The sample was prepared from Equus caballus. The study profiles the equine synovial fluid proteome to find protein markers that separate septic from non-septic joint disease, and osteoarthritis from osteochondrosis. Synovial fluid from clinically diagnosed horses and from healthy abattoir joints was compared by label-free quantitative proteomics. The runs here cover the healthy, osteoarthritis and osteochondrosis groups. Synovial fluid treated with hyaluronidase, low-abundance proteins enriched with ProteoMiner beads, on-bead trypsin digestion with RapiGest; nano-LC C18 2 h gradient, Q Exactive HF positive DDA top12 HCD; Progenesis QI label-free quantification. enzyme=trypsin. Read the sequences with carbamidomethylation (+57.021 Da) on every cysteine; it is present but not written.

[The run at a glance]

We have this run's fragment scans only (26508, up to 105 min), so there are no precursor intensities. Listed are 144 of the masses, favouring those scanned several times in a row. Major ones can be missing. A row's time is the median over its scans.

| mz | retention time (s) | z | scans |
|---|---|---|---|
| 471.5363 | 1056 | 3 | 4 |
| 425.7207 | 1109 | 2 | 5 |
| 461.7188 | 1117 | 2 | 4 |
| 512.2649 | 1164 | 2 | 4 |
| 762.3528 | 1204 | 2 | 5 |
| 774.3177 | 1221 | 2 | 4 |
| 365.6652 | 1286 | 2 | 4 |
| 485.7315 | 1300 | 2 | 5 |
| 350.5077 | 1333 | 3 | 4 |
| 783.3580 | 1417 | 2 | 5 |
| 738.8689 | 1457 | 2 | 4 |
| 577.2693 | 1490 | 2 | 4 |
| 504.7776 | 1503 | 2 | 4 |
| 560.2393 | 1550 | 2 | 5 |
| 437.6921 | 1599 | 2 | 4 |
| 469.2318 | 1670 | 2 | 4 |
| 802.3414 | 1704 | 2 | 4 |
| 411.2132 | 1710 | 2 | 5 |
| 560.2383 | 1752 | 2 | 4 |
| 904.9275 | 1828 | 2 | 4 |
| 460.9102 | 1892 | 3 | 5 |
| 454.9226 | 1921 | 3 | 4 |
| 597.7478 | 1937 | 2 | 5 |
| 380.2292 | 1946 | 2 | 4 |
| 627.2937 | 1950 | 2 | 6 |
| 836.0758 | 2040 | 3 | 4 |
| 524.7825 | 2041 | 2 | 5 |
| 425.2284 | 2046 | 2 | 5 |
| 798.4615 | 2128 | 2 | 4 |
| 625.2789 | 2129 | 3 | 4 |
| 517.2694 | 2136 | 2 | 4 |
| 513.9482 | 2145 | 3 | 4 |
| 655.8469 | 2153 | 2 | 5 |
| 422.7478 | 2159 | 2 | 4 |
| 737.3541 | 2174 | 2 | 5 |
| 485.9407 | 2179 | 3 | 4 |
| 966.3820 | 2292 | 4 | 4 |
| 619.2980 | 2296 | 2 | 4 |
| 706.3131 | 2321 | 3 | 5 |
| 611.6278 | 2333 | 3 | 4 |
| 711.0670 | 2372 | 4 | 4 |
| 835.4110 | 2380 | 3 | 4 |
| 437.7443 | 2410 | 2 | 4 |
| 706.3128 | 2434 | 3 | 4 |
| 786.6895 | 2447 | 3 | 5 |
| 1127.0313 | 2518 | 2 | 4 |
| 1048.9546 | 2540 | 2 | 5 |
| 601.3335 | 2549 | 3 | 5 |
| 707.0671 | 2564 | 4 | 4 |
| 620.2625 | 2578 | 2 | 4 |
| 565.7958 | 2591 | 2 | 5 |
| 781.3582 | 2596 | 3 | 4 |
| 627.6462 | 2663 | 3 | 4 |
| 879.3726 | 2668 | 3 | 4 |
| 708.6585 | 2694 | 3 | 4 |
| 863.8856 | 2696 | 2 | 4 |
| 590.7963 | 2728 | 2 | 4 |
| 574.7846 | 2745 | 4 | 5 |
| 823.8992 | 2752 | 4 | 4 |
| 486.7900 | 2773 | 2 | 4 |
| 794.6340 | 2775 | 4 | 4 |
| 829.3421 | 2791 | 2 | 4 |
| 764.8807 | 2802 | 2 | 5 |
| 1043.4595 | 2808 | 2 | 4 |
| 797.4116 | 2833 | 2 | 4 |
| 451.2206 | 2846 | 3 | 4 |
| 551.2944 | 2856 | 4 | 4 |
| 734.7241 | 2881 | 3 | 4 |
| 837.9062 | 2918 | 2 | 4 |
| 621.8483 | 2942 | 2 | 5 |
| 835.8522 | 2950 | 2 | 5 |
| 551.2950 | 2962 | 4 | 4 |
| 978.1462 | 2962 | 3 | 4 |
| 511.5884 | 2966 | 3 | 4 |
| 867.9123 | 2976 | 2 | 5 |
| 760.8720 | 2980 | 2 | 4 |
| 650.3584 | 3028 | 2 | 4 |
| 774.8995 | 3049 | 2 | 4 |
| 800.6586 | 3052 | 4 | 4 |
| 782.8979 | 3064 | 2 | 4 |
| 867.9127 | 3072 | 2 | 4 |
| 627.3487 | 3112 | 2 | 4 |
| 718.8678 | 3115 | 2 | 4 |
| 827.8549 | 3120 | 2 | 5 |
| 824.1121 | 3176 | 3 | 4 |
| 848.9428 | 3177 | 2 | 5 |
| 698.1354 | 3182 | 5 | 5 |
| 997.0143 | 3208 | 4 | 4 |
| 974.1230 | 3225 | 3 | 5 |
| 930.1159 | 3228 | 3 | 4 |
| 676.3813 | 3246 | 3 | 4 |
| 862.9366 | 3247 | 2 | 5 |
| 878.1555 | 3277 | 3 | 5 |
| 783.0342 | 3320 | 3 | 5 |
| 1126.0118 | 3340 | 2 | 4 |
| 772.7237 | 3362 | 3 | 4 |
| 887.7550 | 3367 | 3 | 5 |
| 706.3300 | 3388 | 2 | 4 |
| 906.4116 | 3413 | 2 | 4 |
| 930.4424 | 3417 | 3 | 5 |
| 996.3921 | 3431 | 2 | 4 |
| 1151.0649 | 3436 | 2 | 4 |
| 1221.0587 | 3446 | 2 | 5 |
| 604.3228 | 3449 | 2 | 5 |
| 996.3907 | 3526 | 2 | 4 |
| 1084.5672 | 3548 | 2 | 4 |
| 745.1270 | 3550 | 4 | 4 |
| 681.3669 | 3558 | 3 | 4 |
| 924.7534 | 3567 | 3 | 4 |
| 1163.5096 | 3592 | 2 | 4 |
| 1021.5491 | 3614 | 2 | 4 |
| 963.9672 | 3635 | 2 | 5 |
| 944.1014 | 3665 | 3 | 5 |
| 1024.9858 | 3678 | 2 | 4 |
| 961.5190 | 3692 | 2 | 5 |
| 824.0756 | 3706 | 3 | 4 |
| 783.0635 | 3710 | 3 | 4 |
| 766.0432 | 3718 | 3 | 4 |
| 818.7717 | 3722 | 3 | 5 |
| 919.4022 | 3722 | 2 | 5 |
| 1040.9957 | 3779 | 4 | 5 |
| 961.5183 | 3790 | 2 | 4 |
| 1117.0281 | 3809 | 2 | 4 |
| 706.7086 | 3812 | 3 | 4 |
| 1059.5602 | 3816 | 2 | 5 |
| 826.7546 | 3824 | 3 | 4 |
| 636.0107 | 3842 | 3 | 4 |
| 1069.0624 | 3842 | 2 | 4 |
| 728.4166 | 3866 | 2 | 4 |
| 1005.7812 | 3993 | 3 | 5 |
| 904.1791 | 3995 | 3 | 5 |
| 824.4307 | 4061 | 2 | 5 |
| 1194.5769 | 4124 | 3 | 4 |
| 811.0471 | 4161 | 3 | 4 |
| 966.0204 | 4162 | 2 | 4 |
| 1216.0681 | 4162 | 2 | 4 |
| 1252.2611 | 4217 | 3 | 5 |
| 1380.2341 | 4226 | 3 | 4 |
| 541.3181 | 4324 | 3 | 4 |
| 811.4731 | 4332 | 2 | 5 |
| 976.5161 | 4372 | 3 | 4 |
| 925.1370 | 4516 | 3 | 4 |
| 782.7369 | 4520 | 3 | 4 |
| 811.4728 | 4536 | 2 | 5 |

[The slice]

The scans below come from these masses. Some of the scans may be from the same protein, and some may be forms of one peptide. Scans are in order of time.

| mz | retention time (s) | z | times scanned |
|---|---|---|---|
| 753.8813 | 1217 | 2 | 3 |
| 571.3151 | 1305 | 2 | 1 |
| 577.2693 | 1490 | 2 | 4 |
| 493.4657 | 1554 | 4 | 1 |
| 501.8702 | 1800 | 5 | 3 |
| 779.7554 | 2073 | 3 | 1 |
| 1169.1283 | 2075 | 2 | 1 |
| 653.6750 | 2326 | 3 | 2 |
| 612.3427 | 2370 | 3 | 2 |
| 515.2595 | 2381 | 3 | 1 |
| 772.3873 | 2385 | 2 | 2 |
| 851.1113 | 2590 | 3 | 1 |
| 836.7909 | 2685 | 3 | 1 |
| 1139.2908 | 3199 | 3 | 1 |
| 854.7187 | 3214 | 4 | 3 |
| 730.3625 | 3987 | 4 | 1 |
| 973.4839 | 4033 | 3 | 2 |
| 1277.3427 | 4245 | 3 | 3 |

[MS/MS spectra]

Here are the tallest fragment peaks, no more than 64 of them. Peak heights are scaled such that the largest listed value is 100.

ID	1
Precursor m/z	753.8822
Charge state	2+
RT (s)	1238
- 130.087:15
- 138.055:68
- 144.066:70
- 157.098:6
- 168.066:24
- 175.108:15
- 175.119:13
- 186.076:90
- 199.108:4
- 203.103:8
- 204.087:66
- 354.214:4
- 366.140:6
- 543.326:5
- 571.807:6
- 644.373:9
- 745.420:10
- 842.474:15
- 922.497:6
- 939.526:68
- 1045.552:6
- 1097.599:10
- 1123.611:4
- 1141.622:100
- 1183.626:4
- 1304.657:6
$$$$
Fragment ions: y(1) +R 175.12; y(5) 543.33; y(6) +T 644.37; y(7) +T 745.42; y(8) +P 842.47; y(9) +P 939.53; b(2) +TT 203.10; y(3)-NH3 354.21; y(9)-NH3 922.50; a(2) 175.11; ox HexNAc fragment 138.06; ox HexNAc fragment 144.07; ox HexNAc-2H2O 168.07; ox HexNAc-H2O 186.08; ox HexNAc 204.09; ox HexHexNAc 366.14; Y0 1141.62; int. TP 199.11
Possible identities:
1) TTPPTTATPVR plus O-linked sugar of composition HexNAc1Hex1 (+365.132 Da), site not determined	strong
Protein: Fibronectin (FN1, Q28377)

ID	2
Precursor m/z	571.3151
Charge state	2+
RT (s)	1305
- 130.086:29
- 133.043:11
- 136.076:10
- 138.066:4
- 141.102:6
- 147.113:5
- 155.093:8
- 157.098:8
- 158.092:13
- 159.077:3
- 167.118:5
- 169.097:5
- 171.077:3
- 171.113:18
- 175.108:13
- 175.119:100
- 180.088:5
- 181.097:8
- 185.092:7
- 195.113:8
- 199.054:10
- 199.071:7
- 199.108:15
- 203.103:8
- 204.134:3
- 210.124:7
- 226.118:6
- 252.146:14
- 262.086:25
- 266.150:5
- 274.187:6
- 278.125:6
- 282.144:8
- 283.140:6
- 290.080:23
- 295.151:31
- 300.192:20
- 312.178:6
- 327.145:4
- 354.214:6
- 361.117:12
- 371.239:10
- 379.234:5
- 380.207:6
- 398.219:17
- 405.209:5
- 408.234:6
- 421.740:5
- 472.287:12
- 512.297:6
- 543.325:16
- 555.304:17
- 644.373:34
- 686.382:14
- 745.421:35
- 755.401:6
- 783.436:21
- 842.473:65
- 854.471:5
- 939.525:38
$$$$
Fragment ions: y(1) +R 175.12; y(2) +V 274.19; y(3) +P 371.24; y(4) +T 472.29; y(5) +A 543.33; y(6) +T 644.37; y(7) +T 745.42; y(8) +P 842.47; y(8)^2 421.74; y(9) +P 939.53; b(2) +TT 203.10; y(1)-NH3 158.09; y(3)-NH3 354.21; b(2)-H2O 185.09; b(3)-H2O 282.14; a(2) 175.11; int. PP-CO 167.12; int. TP-CO 171.11; int. TP-H2O 181.10; int. PP 195.11; int. TP 199.11
Possible identities:
1) TTPPTTATPVR	very strong
Protein: Fibronectin (FN1, Q28377)
Further peaks fit a co-eluting peptide: CEAPPAISNGK (2+, m/z 572.28): y(1) 147.11; y(2) 204.13; b(2) 290.08; b(3) 361.12; y(4) 405.21; y(7) 686.38; y(8) 783.44; y(9) 854.47

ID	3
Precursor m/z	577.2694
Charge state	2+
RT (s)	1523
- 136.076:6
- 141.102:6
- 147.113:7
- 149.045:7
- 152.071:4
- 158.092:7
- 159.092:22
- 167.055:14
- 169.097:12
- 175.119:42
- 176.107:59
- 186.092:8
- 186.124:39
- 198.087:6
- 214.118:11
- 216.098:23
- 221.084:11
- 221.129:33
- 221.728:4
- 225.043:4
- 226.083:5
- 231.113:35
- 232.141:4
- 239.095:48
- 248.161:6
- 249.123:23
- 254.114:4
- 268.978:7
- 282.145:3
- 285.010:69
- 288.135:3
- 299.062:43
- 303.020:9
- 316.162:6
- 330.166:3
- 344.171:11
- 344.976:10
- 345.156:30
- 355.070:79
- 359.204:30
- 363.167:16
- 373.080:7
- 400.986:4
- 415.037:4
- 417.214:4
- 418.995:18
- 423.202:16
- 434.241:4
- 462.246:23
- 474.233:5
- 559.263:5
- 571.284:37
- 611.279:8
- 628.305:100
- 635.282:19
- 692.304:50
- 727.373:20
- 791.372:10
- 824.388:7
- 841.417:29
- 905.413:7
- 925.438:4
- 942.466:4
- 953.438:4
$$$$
Fragment ions: y(1) +R 175.12; y(3) +TM(ox) 423.20; y(5) +PD 635.28; y(6) +G 692.30; y(7) +V 791.37; y(8) +N 905.41; b(2) +FT 249.12; b(3) +N 363.17; y(1)-NH3 158.09; y(3)-CH4SO 359.20; y(4)-CH4SO 474.23; y(5)-CH4SO 571.28; y(6)-CH4SO 628.31; y(7)-CH4SO 727.37; y(8)-CH4SO 841.42; y(9)-CH4SO 942.47; b(2)-H2O 231.11; b(3)-H2O 345.16; a(2) 221.13
Possible identities:
1) FTNVGPDTM(ox)R	very strong
Protein: Fibronectin (FN1, Q28377)

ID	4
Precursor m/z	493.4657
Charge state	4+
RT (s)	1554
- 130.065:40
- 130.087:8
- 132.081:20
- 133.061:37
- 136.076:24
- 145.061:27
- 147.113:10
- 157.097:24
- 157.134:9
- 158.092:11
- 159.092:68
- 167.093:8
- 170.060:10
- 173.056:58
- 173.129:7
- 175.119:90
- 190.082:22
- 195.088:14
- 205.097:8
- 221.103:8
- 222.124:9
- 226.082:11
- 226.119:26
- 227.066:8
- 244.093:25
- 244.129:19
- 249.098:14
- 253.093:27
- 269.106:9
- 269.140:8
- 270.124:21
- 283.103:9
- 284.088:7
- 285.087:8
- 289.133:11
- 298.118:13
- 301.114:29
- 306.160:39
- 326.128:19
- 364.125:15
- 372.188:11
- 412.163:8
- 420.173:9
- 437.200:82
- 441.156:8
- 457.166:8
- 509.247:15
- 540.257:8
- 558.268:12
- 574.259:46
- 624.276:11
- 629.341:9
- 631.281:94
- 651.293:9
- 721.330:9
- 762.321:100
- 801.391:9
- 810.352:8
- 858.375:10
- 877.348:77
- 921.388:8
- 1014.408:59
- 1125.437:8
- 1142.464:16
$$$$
Fragment ions: y(1) +R 175.12; y(2) +M 306.16; y(3) +M 437.20; y(4) +H 574.26; y(5) +G 631.28; y(6) +M 762.32; y(7) +D 877.35; y(8) +H 1014.41; y(9) +Q 1142.46; b(2) +VG 157.10; y(1)-NH3 158.09; y(2)-NH3 289.13; y(3)-NH3 420.17; y(9)-NH3 1125.44; a(3) 244.13; int. GD-CO 145.06; int. GH-CO 167.09; int. GD 173.06; int. GH 195.09; int. DQ 244.09; int. HD 253.09; int. HM 269.11; int. GDQ 301.11; int. MGH 326.13; int. DKQ 372.19; int. HDMG 441.16; int. MGHM 457.17; int. DKQH 509.25; int. QWDK 558.27; W immonium 159.09
Possible identities:
1) VGDQWDKQHDMGHMMR	very strong
Protein: Fibronectin (FN1, Q28377)

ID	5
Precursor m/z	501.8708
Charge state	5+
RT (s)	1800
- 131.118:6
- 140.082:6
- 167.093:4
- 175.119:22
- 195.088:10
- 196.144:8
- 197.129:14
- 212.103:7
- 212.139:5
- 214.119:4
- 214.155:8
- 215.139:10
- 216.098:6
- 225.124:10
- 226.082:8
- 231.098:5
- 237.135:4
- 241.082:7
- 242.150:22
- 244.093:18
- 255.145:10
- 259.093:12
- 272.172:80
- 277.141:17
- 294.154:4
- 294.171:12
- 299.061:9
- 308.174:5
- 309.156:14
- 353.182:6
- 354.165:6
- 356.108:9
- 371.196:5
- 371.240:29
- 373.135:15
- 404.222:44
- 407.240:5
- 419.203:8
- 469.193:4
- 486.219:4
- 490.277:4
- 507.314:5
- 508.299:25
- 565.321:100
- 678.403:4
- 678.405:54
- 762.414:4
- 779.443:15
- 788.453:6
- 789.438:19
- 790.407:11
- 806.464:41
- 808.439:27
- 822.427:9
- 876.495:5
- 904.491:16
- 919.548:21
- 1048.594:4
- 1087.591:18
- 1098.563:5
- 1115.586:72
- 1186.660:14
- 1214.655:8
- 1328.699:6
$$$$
Fragment ions: y(1) +R 175.12; y(2) +P 272.17; y(3) +V 371.24; y(4) +H 508.30; y(5) +G 565.32; y(6) +I 678.41; y(7) +Q 806.46; y(8) +I 919.55; y(9) +E 1048.59; b(2) +HR 294.17; b(6)^2 404.22; b(7) +P 904.49; b(9) +PN 1115.59; b(10) +V 1214.66; b(11) +N 1328.70; y(2)-NH3 255.15; b(2)-NH3 277.14; b(6)-NH3 790.41; b(9)-NH3 1098.56; a(7) 876.50; a(9) 1087.59; a(10) 1186.66; int. GH-CO 167.09; int. GH 195.09; int. VP 197.13; int. PN 212.10; int. NV 214.12; int. IQ-CO 214.16; int. NE-CO 216.10; int. NE-H2O 226.08; int. EE-CO 231.10; int. HV 237.14; int. EE-H2O 241.08; int. IQ 242.15; int. NE 244.09; int. EE 259.09; int. GHV 294.15; int. IGH 308.17; int. PPN 309.16; int. NEE 373.14; int. IGHV 407.24; int. NEEI 486.22; int. RPRP 507.31
Possible identities:
1) HRPRPYPPNVNEEIQIGHVPR	very strong
Protein: Fibronectin (FN1, Q28377)

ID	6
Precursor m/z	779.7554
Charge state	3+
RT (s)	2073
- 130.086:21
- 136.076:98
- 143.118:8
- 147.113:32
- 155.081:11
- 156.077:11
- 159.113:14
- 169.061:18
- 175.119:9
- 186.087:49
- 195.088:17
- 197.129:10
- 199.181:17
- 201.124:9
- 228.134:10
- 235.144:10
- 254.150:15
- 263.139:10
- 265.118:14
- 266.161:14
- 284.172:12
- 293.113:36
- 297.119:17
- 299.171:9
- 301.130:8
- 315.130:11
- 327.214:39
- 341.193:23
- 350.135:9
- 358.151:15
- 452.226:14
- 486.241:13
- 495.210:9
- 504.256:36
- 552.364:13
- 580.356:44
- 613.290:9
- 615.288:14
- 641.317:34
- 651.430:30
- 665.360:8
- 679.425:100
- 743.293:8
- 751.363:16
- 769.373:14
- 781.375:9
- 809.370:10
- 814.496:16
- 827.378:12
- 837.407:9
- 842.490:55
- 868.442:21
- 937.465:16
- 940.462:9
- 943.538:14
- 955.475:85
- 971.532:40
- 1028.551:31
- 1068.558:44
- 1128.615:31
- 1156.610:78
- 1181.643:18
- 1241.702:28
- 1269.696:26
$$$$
Fragment ions: y(1) +K 147.11; y(2) +H 284.17; y(3) +G 341.19; y(4) +Y 504.26; y(5) +H 641.32; y(6) +Q 769.37; y(7) +V 868.44; y(8) +S 955.48; y(9) +I 1068.56; y(10) +L 1181.64; b(3) +GLR 327.21; b(6) +PGV 580.36; b(7) +V 679.43; b(8) +Y 842.49; b(9) +E 971.53; b(10) +G 1028.55; b(11) +Q 1156.61; b(12) +L 1269.70; y(1)-NH3 130.09; y(2)-H2O 266.16; y(8)-H2O 937.47; a(2) 143.12; a(6) 552.36; a(7) 651.43; a(8) 814.50; a(9) 943.54; a(11) 1128.62; a(12) 1241.70; int. PG 155.08; int. GQ 186.09; int. GH 195.09; int. IS 201.12; int. VQ 228.13; int. VY-CO 235.14; int. PGV 254.15; int. VY 263.14; int. YE-CO 265.12; int. YE 293.11; int. EGQ-H2O 297.12; int. GQL 299.17; int. HY 301.13; int. EGQ 315.13; int. YEG 350.14; int. HYG 358.15; int. SVQH 452.23; int. HYGH 495.21; Y immonium 136.08
Possible identities:
1) GLRPGVVYEGQLISVQHYGHK	very strong
Protein: Fibronectin (FN1, Q28377)

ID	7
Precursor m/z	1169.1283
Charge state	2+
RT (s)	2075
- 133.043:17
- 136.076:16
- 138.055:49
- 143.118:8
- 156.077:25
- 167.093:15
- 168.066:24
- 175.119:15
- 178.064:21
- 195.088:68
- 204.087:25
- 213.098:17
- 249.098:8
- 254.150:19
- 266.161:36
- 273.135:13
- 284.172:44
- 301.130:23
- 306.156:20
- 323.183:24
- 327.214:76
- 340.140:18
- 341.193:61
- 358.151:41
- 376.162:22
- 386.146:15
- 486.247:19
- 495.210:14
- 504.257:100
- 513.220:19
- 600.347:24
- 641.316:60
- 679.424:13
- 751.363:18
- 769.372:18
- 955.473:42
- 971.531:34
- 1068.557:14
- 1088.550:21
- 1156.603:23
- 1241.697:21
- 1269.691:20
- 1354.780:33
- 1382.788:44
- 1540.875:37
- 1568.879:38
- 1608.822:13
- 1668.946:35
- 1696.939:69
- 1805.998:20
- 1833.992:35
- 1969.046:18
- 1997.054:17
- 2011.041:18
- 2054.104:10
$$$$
The same neutral mass as scan 6, at another charge and at about the same time. Shared peaks include that scan's b(12), y(2), y(3), y(4), y(5), y(6), y(8) and y(9).
Fragment ions: y(2) +HK 284.17; y(3) +G 341.19; y(4) +Y 504.26; y(5) +H 641.32; y(6) +Q 769.37; y(8) +SV 955.47; y(9) +I 1068.56; y(18) 2011.04; b(3) +GLR 327.21; b(7) 679.42; b(9) +YE 971.53; b(11) +GQ 1156.60; b(12) +L 1269.69; b(13) +I 1382.79; b(15) +SV 1568.88; b(16) +Q 1696.94; b(17) +H 1833.99; b(18) +Y 1997.05; y(2)-H2O 266.16; y(3)-H2O 323.18; y(4)-H2O 486.25; a(2) 143.12; a(12) 1241.70; a(13) 1354.78; a(15) 1540.88; a(16) 1668.95; a(17) 1806.00; int. GH-CO 167.09; int. GH 195.09; int. PGV 254.15; int. HY-CO 273.14; int. HY 301.13; int. HYG 358.15; int. HYGH 495.21; Y immonium 136.08
Possible identities:
1) GLRPGVVYEGQLISVQHYGHK	very strong
Protein: Fibronectin (FN1, Q28377)

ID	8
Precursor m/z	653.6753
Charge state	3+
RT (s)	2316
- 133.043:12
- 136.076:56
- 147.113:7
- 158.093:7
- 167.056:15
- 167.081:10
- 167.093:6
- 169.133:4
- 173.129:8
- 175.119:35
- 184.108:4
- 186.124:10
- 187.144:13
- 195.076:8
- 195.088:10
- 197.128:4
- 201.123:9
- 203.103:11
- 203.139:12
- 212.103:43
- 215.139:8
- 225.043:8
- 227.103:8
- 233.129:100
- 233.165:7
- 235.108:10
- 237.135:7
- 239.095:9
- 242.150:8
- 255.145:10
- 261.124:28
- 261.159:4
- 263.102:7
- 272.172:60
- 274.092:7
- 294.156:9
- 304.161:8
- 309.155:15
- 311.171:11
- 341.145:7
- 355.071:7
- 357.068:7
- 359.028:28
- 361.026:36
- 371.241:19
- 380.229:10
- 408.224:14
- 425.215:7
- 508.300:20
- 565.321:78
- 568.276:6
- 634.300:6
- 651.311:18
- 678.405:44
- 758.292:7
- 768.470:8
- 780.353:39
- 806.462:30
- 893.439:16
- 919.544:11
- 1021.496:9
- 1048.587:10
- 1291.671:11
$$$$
Against scan 5, the neutral mass is about 546.31 Da lighter. Shared peaks include that scan's y(2), y(3), y(4), y(5), y(6), y(7), y(8) and y(9).
Fragment ions: y(1) +R 175.12; y(2) +P 272.17; y(3) +V 371.24; y(3)^2 186.12; y(4) +H 508.30; y(5) +G 565.32; y(6) +I 678.41; y(7) +Q 806.46; y(8) +I 919.54; y(9) +E 1048.59; y(11) +NE 1291.67; b(2) +PY 261.12; y(1)-NH3 158.09; y(2)-NH3 255.15; b(6)-NH3 651.31; a(2) 233.13; int. GH-CO 167.09; int. VP-CO 169.13; int. PN-CO 184.11; int. GH 195.09; int. VP 197.13; int. PN 212.10; int. HV 237.14; int. IQ 242.15; int. GHV 294.16; int. PPN 309.16; int. PNV 311.17; int. PPNV 408.22; int. PNVN 425.22; Y immonium 136.08
Possible identities:
1) PYPPNVNEEIQIGHVPR	very strong
Protein: Fibronectin (FN1, Q28377)

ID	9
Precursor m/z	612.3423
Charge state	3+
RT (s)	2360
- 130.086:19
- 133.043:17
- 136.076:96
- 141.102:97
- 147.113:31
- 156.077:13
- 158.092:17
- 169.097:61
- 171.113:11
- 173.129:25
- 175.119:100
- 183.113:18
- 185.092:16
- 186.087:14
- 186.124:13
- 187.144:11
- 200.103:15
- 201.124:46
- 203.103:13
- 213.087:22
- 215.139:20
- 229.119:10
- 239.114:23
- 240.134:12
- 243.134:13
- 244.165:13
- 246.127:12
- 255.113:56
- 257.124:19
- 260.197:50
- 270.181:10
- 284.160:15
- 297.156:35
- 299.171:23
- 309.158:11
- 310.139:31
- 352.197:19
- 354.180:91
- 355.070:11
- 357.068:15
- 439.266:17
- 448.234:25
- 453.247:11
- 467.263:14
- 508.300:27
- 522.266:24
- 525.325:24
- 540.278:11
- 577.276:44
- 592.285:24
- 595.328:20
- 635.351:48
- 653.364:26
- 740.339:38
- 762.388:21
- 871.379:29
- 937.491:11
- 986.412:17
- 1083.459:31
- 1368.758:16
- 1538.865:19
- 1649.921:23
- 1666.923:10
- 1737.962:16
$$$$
Fragment ions: y(1) +R 175.12; y(4) +PPR 525.33; y(11)^2 635.35; y(12) +V 1368.76; y(14) +GI 1538.87; y(15) +Q 1666.92; y(16) +A 1737.96; b(2) +PA 169.10; b(3) +Q 297.16; b(4) +G 354.18; b(5) +I 467.26; y(1)-NH3 158.09; y(4)-NH3 508.30; y(5)-NH3 595.33; y(8)-NH3 937.49; a(2) 141.10; a(5) 439.27; int. AQG 257.12; int. GIV 270.18; int. VSP 284.16; int. QGI 299.17
Possible identities:
1) PAQGIVTTLENVSPPRR	very strong
Protein: Fibronectin (FN1, Q28377)

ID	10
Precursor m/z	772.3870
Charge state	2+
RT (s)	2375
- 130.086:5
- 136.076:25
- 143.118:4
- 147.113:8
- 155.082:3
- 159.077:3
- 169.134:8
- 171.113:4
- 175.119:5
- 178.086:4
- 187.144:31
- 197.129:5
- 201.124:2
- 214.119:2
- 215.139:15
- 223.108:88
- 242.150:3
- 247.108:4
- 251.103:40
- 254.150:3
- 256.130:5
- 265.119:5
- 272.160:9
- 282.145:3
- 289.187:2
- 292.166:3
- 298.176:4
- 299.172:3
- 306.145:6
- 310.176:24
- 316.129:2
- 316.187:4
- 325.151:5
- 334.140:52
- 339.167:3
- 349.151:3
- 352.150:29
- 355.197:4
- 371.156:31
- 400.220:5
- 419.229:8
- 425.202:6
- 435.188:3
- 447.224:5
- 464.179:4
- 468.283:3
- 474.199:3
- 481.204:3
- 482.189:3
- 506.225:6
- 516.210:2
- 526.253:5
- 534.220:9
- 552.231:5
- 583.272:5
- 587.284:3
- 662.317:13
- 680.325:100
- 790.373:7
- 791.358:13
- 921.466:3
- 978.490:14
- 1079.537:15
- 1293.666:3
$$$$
Fragment ions: y(1) +K 147.11; y(2) +Y 310.18; y(3) +D 425.20; y(4) +T 526.25; y(5) +G 583.27; y(6) +P 680.33; y(8) +LQ 921.47; y(9) +G 978.49; y(10) +T 1079.54; y(12) +TI 1293.67; b(2) +SY 251.10; b(3) +T 352.15; y(1)-NH3 130.09; y(2)-H2O 292.17; y(6)-H2O 662.32; y(7)-H2O 790.37; y(7)-NH3 791.36; b(3)-H2O 334.14; b(4)-H2O 447.22; a(2) 223.11; int. GL-CO 143.12; int. PG 155.08; int. TG 159.08; int. GL 171.11; int. TI-CO 187.14; int. TI-H2O 197.13; int. TI 215.14; int. LQ 242.15; int. YT-H2O 247.11; int. ITG-H2O 254.15; int. PGT 256.13; int. YT 265.12; int. ITG 272.16; int. TIT-H2O 298.18; int. GLQ 299.17; int. TIT 316.19; int. PGTD 371.16; int. TGLQ 400.22; int. PGTDY 534.22; Y immonium 136.08
Possible identities:
1) SYTITGLQPGTDYK	very strong
Protein: Fibronectin (FN1, Q28377)

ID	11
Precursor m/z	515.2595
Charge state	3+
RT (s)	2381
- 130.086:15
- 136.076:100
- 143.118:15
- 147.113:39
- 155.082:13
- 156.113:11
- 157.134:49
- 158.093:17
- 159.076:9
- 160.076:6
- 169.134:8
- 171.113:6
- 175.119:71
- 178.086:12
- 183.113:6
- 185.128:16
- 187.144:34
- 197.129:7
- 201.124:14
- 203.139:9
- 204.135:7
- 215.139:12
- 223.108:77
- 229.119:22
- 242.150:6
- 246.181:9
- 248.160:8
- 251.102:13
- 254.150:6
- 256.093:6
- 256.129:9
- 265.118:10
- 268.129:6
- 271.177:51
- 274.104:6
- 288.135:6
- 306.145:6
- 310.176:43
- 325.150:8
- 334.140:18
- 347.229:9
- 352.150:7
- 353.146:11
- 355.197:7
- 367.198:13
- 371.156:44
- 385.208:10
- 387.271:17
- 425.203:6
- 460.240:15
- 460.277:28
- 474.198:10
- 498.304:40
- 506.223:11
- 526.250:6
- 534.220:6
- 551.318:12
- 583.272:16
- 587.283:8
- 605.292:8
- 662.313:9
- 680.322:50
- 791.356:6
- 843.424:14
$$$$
The same neutral mass as scan 10, in a different charge state and at about the same time. Shared peaks include that scan's b(2), b(3), y(1), y(2), y(3), y(4), y(5) and y(6).
Fragment ions: y(1) +K 147.11; y(2) +Y 310.18; y(3) +D 425.20; y(4) +T 526.25; y(5) +G 583.27; y(6) +P 680.32; b(2) +SY 251.10; b(3) +T 352.15; y(1)-NH3 130.09; y(6)-H2O 662.31; y(7)-NH3 791.36; b(3)-H2O 334.14; b(6)-H2O 605.29; a(2) 223.11; int. GTD-H2O 256.09; int. PGT 256.13; int. GTD 274.10; int. PGTD 371.16; int. PGTDY 534.22; Y immonium 136.08
Possible identities:
1) SYTITGLQPGTDYK	very strong
Protein: Fibronectin (FN1, Q28377)

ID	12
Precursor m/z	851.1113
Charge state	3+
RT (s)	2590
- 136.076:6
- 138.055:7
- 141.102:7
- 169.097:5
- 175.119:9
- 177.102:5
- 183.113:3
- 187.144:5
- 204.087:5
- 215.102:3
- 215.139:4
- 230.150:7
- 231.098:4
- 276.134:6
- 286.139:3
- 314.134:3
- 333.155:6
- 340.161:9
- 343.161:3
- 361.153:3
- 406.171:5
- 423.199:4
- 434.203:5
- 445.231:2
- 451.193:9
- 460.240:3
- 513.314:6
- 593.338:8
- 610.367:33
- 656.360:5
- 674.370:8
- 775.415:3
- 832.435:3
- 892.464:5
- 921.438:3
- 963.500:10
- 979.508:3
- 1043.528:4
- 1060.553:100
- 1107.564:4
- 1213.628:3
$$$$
Fragment ions: y(1) +R 175.12; y(4) +PIQ 513.31; y(5) +P 610.37; y(8) +N(-nh3)GQ 892.46; y(9) +A 963.50; y(10) +P 1060.55; b(2) +TK 230.15; b(4) +TE 460.24; b(6) +TI 674.37; b(7) +T 775.42; b(8) +G 832.44; b(9) +F 979.51; b(10) +Q 1107.56; y(5)-NH3 593.34; y(10)-NH3 1043.53; y(12)-NH3 1213.63; b(6)-H2O 656.36; int. PA-CO 141.10; int. PA 169.10; int. TI-CO 187.14; int. VD 215.10; int. TI 215.14; int. TE 231.10; int. FQ 276.13; int. VDA 286.14; int. GFQ 333.16; int. QVD 343.16; int. TGFQ 434.20; int. TETI 445.23; int. PAN(-nh3)GQ 451.19
Possible identities:
1) TKTETITGFQVDAVPAN(-nh3)GQPPIQR	weak
2) TKTETITGFQVDAVPANGQ(-nh3)PPIQR	very weak
Protein: Fibronectin (FN1, Q28377), if the peptide is right

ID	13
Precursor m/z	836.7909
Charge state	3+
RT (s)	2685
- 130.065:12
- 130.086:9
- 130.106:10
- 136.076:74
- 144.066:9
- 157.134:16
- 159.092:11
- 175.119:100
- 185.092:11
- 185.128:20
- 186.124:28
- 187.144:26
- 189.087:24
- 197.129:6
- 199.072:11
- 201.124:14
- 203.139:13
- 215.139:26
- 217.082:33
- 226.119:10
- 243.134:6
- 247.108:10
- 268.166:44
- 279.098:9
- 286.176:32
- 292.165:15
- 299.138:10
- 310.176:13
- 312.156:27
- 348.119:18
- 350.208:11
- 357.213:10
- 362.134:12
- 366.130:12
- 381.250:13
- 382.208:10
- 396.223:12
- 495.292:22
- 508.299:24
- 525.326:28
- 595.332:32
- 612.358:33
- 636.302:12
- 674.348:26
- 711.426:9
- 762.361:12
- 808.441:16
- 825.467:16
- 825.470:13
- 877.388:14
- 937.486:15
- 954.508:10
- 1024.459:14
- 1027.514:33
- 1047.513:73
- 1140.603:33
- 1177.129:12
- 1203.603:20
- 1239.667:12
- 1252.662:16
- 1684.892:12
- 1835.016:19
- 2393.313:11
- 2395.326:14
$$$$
Relative to scan 9, this peptide measures about 673.35 Da heavier. Recurring here: that scan's y(1) and y(4). Shifted by that mass: that scan's b(4) to 1027.51 (b(10) here), b(5) to 1140.60 (b(11) here).
Fragment ions: y(1) +R 175.12; y(4) +PPR 525.33; y(5) +S 612.36; y(6) +V 711.43; y(7) +N 825.47; y(8) +E 954.51; y(17) 1835.02; y(22) 2393.31; b(2) +DT 217.08; b(6) 674.35; b(10) 1027.51; b(11) +I 1140.60; b(12) +V 1239.67; y(4)-NH3 508.30; y(5)-NH3 595.33; y(7)-NH3 808.44; y(8)-NH3 937.49; y(11)-NH3 1252.66; b(2)-H2O 199.07; b(3)-H2O 312.16; a(2) 189.09; int. SP 185.09; int. TL-CO 187.14; int. TL-H2O 197.13; int. VT 201.12; int. TL 215.14; int. LE 243.13
Possible identities:
1) DTLTSRPAQGIVTTLENVSPPRR	very strong
Protein: Fibronectin (FN1, Q28377)

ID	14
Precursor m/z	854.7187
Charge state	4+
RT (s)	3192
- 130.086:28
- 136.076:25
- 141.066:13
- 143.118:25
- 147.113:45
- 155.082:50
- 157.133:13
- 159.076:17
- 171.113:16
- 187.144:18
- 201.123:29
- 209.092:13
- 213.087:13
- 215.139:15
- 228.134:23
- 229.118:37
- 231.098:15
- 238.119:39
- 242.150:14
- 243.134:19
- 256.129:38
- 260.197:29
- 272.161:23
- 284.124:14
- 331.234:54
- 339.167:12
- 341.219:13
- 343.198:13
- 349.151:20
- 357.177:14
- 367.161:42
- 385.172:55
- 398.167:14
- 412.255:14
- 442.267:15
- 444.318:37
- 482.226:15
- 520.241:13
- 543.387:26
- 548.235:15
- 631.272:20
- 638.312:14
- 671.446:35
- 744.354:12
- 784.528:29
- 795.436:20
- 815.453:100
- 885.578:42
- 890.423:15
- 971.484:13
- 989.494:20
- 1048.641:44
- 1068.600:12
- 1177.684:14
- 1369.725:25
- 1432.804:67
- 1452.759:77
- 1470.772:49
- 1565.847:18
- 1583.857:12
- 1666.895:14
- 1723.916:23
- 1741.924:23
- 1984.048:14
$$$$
Fragment ions: y(1) +K 147.11; y(2) +I 260.20; y(3) +A 331.23; y(4) +I 444.32; y(5) +V 543.39; y(6) +Q 671.45; y(7) +I 784.53; y(8) +T 885.58; y(9) +Y 1048.64; y(10) +E 1177.68; y(13) +PGT 1432.80; b(2) +EV 229.12; b(7) 815.45; b(10) +PGV 1068.60; b(13) +TEA 1369.73; b(14) +T 1470.77; b(15) +I 1583.86; b(17) +TG 1741.92; b(19) +LE 1984.05; y(1)-NH3 130.09; b(14)-H2O 1452.76; b(15)-H2O 1565.85; b(16)-H2O 1666.90; b(17)-H2O 1723.92; a(2) 201.12; int. TG-H2O 141.07; int. GL-CO 143.12; int. PG 155.08; int. TG 159.08; int. GL 171.11; int. TI-CO 187.14; int. TE-H2O 213.09; int. TI 215.14; int. QV 228.13; int. TE 231.10; int. PGT-H2O 238.12; int. IQ 242.15; int. LE 243.13; int. PGT 256.13; int. ITG 272.16; int. EPG 284.12; int. IQV 341.22; int. TIQ 343.20; int. EPGT 385.17; int. QVIA 412.26; int. TIQV 442.27; int. PGTEY 548.24; Y immonium 136.08
Possible identities:
1) EVVPRPHPGVTEATITGLEPGTEYTIQVIAIK	very strong
Protein: Fibronectin (FN1, Q28377)

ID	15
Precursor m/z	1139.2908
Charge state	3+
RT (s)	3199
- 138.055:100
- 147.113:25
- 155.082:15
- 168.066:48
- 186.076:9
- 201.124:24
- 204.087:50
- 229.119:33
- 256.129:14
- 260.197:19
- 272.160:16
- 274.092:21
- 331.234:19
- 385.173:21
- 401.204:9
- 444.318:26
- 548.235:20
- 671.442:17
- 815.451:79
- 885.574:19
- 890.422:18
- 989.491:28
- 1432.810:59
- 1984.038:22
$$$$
Same neutral mass as scan 14, in a different charge state and at about the same time. Shared peaks include scan 14's b(19), y(1), y(2), y(3), y(4), y(6), y(8) and y(13).
Fragment ions: y(1) +K 147.11; y(2) +I 260.20; y(3) +A 331.23; y(4) +I 444.32; y(6) +QV 671.44; y(8) +TI 885.57; y(13) 1432.81; b(2) +EV 229.12; b(7) 815.45; b(19) 1984.04; a(2) 201.12; int. PG 155.08; int. PGT 256.13; int. ITG 272.16; int. EPGT 385.17; int. VTEA 401.20; int. PGTEY 548.24
Possible identities:
1) EVVPRPHPGVTEATITGLEPGTEYTIQVIAIK	strong
Protein: Fibronectin (FN1, Q28377)

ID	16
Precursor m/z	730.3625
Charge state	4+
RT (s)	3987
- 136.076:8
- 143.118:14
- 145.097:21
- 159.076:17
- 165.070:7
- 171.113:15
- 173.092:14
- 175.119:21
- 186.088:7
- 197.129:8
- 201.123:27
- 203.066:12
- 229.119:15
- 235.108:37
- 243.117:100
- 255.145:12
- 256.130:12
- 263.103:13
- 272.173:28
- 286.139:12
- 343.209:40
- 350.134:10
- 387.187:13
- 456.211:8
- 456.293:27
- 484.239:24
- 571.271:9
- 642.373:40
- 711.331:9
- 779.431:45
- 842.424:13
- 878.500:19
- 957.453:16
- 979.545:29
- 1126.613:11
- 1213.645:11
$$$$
Fragment ions: y(1) +R 175.12; y(2) +P 272.17; y(3) +A 343.21; y(4) +I 456.29; y(5) +W 642.37; y(6) +H 779.43; y(7) +V 878.50; y(8) +T 979.55; y(9) +F 1126.61; y(10) +S 1213.65; b(2) +TG 159.08; b(4) +LD 387.19; b(6) +SP 571.27; b(9) +TGI 842.42; b(10) +D 957.45; y(2)-NH3 255.15; b(5)-H2O 456.21; b(8)-H2O 711.33; int. GL-CO 143.12; int. TA-CO 145.10; int. GL 171.11; int. TA 173.09; int. AN 186.09; int. TV 201.12; int. DS 203.07; int. LD 229.12; int. FS 235.11; int. PTG 256.13; int. DF 263.10; int. GLD 286.14; int. DFS 350.13; int. PTGID 484.24
Possible identities:
1) TGLDSPTGIDFSDITANSFTVHWIAPR	very strong
Protein: Fibronectin (FN1, Q28377)

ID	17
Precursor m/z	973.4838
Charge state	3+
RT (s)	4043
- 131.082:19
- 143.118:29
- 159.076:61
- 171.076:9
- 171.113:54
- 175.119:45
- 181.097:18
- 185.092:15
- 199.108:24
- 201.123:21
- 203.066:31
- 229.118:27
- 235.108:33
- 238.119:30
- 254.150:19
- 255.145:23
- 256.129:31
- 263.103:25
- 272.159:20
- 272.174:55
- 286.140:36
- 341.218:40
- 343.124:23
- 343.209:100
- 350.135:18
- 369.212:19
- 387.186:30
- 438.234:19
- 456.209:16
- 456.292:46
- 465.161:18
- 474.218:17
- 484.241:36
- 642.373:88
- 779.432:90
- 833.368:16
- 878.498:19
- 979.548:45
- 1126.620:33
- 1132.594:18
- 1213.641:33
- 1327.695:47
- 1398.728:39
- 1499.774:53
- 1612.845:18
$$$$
Same neutral mass as scan 16, in a different charge state. The peaks in common include that scan's y(3), y(4), y(5), y(6), y(7), y(8), y(9) and y(10).
Fragment ions: y(1) +R 175.12; y(2) +P 272.17; y(3) +A 343.21; y(4) +I 456.29; y(5) +W 642.37; y(6) +H 779.43; y(7) +V 878.50; y(8) +T 979.55; y(9) +F 1126.62; y(10) +S 1213.64; y(11) +N 1327.70; y(12) +A 1398.73; y(13) +T 1499.77; y(14) +I 1612.85; b(2) +TG 159.08; b(3) +L 272.16; b(4) +D 387.19; b(5) +S 474.22; y(2)-NH3 255.15; b(3)-H2O 254.15; b(5)-H2O 456.21; a(2) 131.08; int. GL-CO 143.12; int. GL 171.11; int. PT-H2O 181.10; int. SP 185.09; int. PT 199.11; int. TV 201.12; int. DS 203.07; int. LD 229.12; int. FS 235.11; int. PTG-H2O 238.12; int. PTG 256.13; int. DF 263.10; int. GLD 286.14; int. DFS 350.14; int. PTGI 369.21; int. DFSD 465.16; int. PTGID 484.24
Possible identities:
1) TGLDSPTGIDFSDITANSFTVHWIAPR	very strong
Protein: Fibronectin (FN1, Q28377)

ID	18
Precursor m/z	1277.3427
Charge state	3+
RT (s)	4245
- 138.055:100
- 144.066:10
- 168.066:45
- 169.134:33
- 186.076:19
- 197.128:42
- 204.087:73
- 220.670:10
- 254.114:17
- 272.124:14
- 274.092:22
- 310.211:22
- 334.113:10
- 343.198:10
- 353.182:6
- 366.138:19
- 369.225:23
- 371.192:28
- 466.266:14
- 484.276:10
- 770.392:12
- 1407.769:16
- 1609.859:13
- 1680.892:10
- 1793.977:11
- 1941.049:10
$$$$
Fragment ions: y(3) +PPR 369.23; y(6) +SWQ 770.39; y(12) 1407.77; y(14) +TT 1609.86; y(15) +A 1680.89; y(16) +L 1793.98; y(17) +F 1941.05; b(3) +SSP 272.12; b(4) +V 371.19; b(5) +I 484.28; b(3)-H2O 254.11; b(4)-H2O 353.18; b(5)-H2O 466.27; a(4) 343.20; int. PVI 310.21
Possible identities:
1) SSPVIIDASTAIDAPSNLHFLATTPNSLLISWQPPR	strong
Protein: Fibronectin (FN1, Q28377)

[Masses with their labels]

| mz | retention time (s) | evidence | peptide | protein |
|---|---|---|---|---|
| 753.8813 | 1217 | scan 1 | TTPPTTATPVR, carrying O-linked sugar of composition HexNAc1Hex1 (+365.132 Da) at an undetermined site | FN1 |
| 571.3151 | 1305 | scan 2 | TTPPTTATPVR | FN1 |
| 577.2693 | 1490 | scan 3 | FTNVGPDTM(ox)R | FN1 |
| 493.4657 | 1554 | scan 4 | VGDQWDKQHDMGHMMR | FN1 |
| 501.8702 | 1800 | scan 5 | HRPRPYPPNVNEEIQIGHVPR | FN1 |
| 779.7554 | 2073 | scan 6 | GLRPGVVYEGQLISVQHYGHK | FN1 |
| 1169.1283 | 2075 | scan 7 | GLRPGVVYEGQLISVQHYGHK | FN1 |
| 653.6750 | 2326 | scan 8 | PYPPNVNEEIQIGHVPR | FN1 |
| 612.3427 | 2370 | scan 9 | PAQGIVTTLENVSPPRR | FN1 |
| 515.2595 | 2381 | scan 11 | SYTITGLQPGTDYK | FN1 |
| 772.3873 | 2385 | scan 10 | SYTITGLQPGTDYK | FN1 |
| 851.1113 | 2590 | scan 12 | TKTETITGFQVDAVPAN(-nh3)GQPPIQR (uncertain) | FN1, if the peptide is right |
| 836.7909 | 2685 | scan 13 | DTLTSRPAQGIVTTLENVSPPRR | FN1 |
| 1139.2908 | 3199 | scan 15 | EVVPRPHPGVTEATITGLEPGTEYTIQVIAIK | FN1 |
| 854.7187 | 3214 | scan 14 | EVVPRPHPGVTEATITGLEPGTEYTIQVIAIK | FN1 |
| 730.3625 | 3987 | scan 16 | TGLDSPTGIDFSDITANSFTVHWIAPR | FN1 |
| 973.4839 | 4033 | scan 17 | TGLDSPTGIDFSDITANSFTVHWIAPR | FN1 |
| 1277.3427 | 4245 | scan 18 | SSPVIIDASTAIDAPSNLHFLATTPNSLLISWQPPR | FN1 |

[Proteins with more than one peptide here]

- Scans 1, 2, 3, 4, 5, 6, 7, 8, 9, 10, 11, 13, 14, 15, 16, 17 and 18: 12 peptides of Fibronectin (FN1, Q28377). These scans cover residues 480-495, 670-690, 1366-1375, 1447-1473, 1888-1910, 1958-1971, 1983-2018, 2037-2068 and 2151-2182 of its 2477 residues. Scan 12 may belong here too.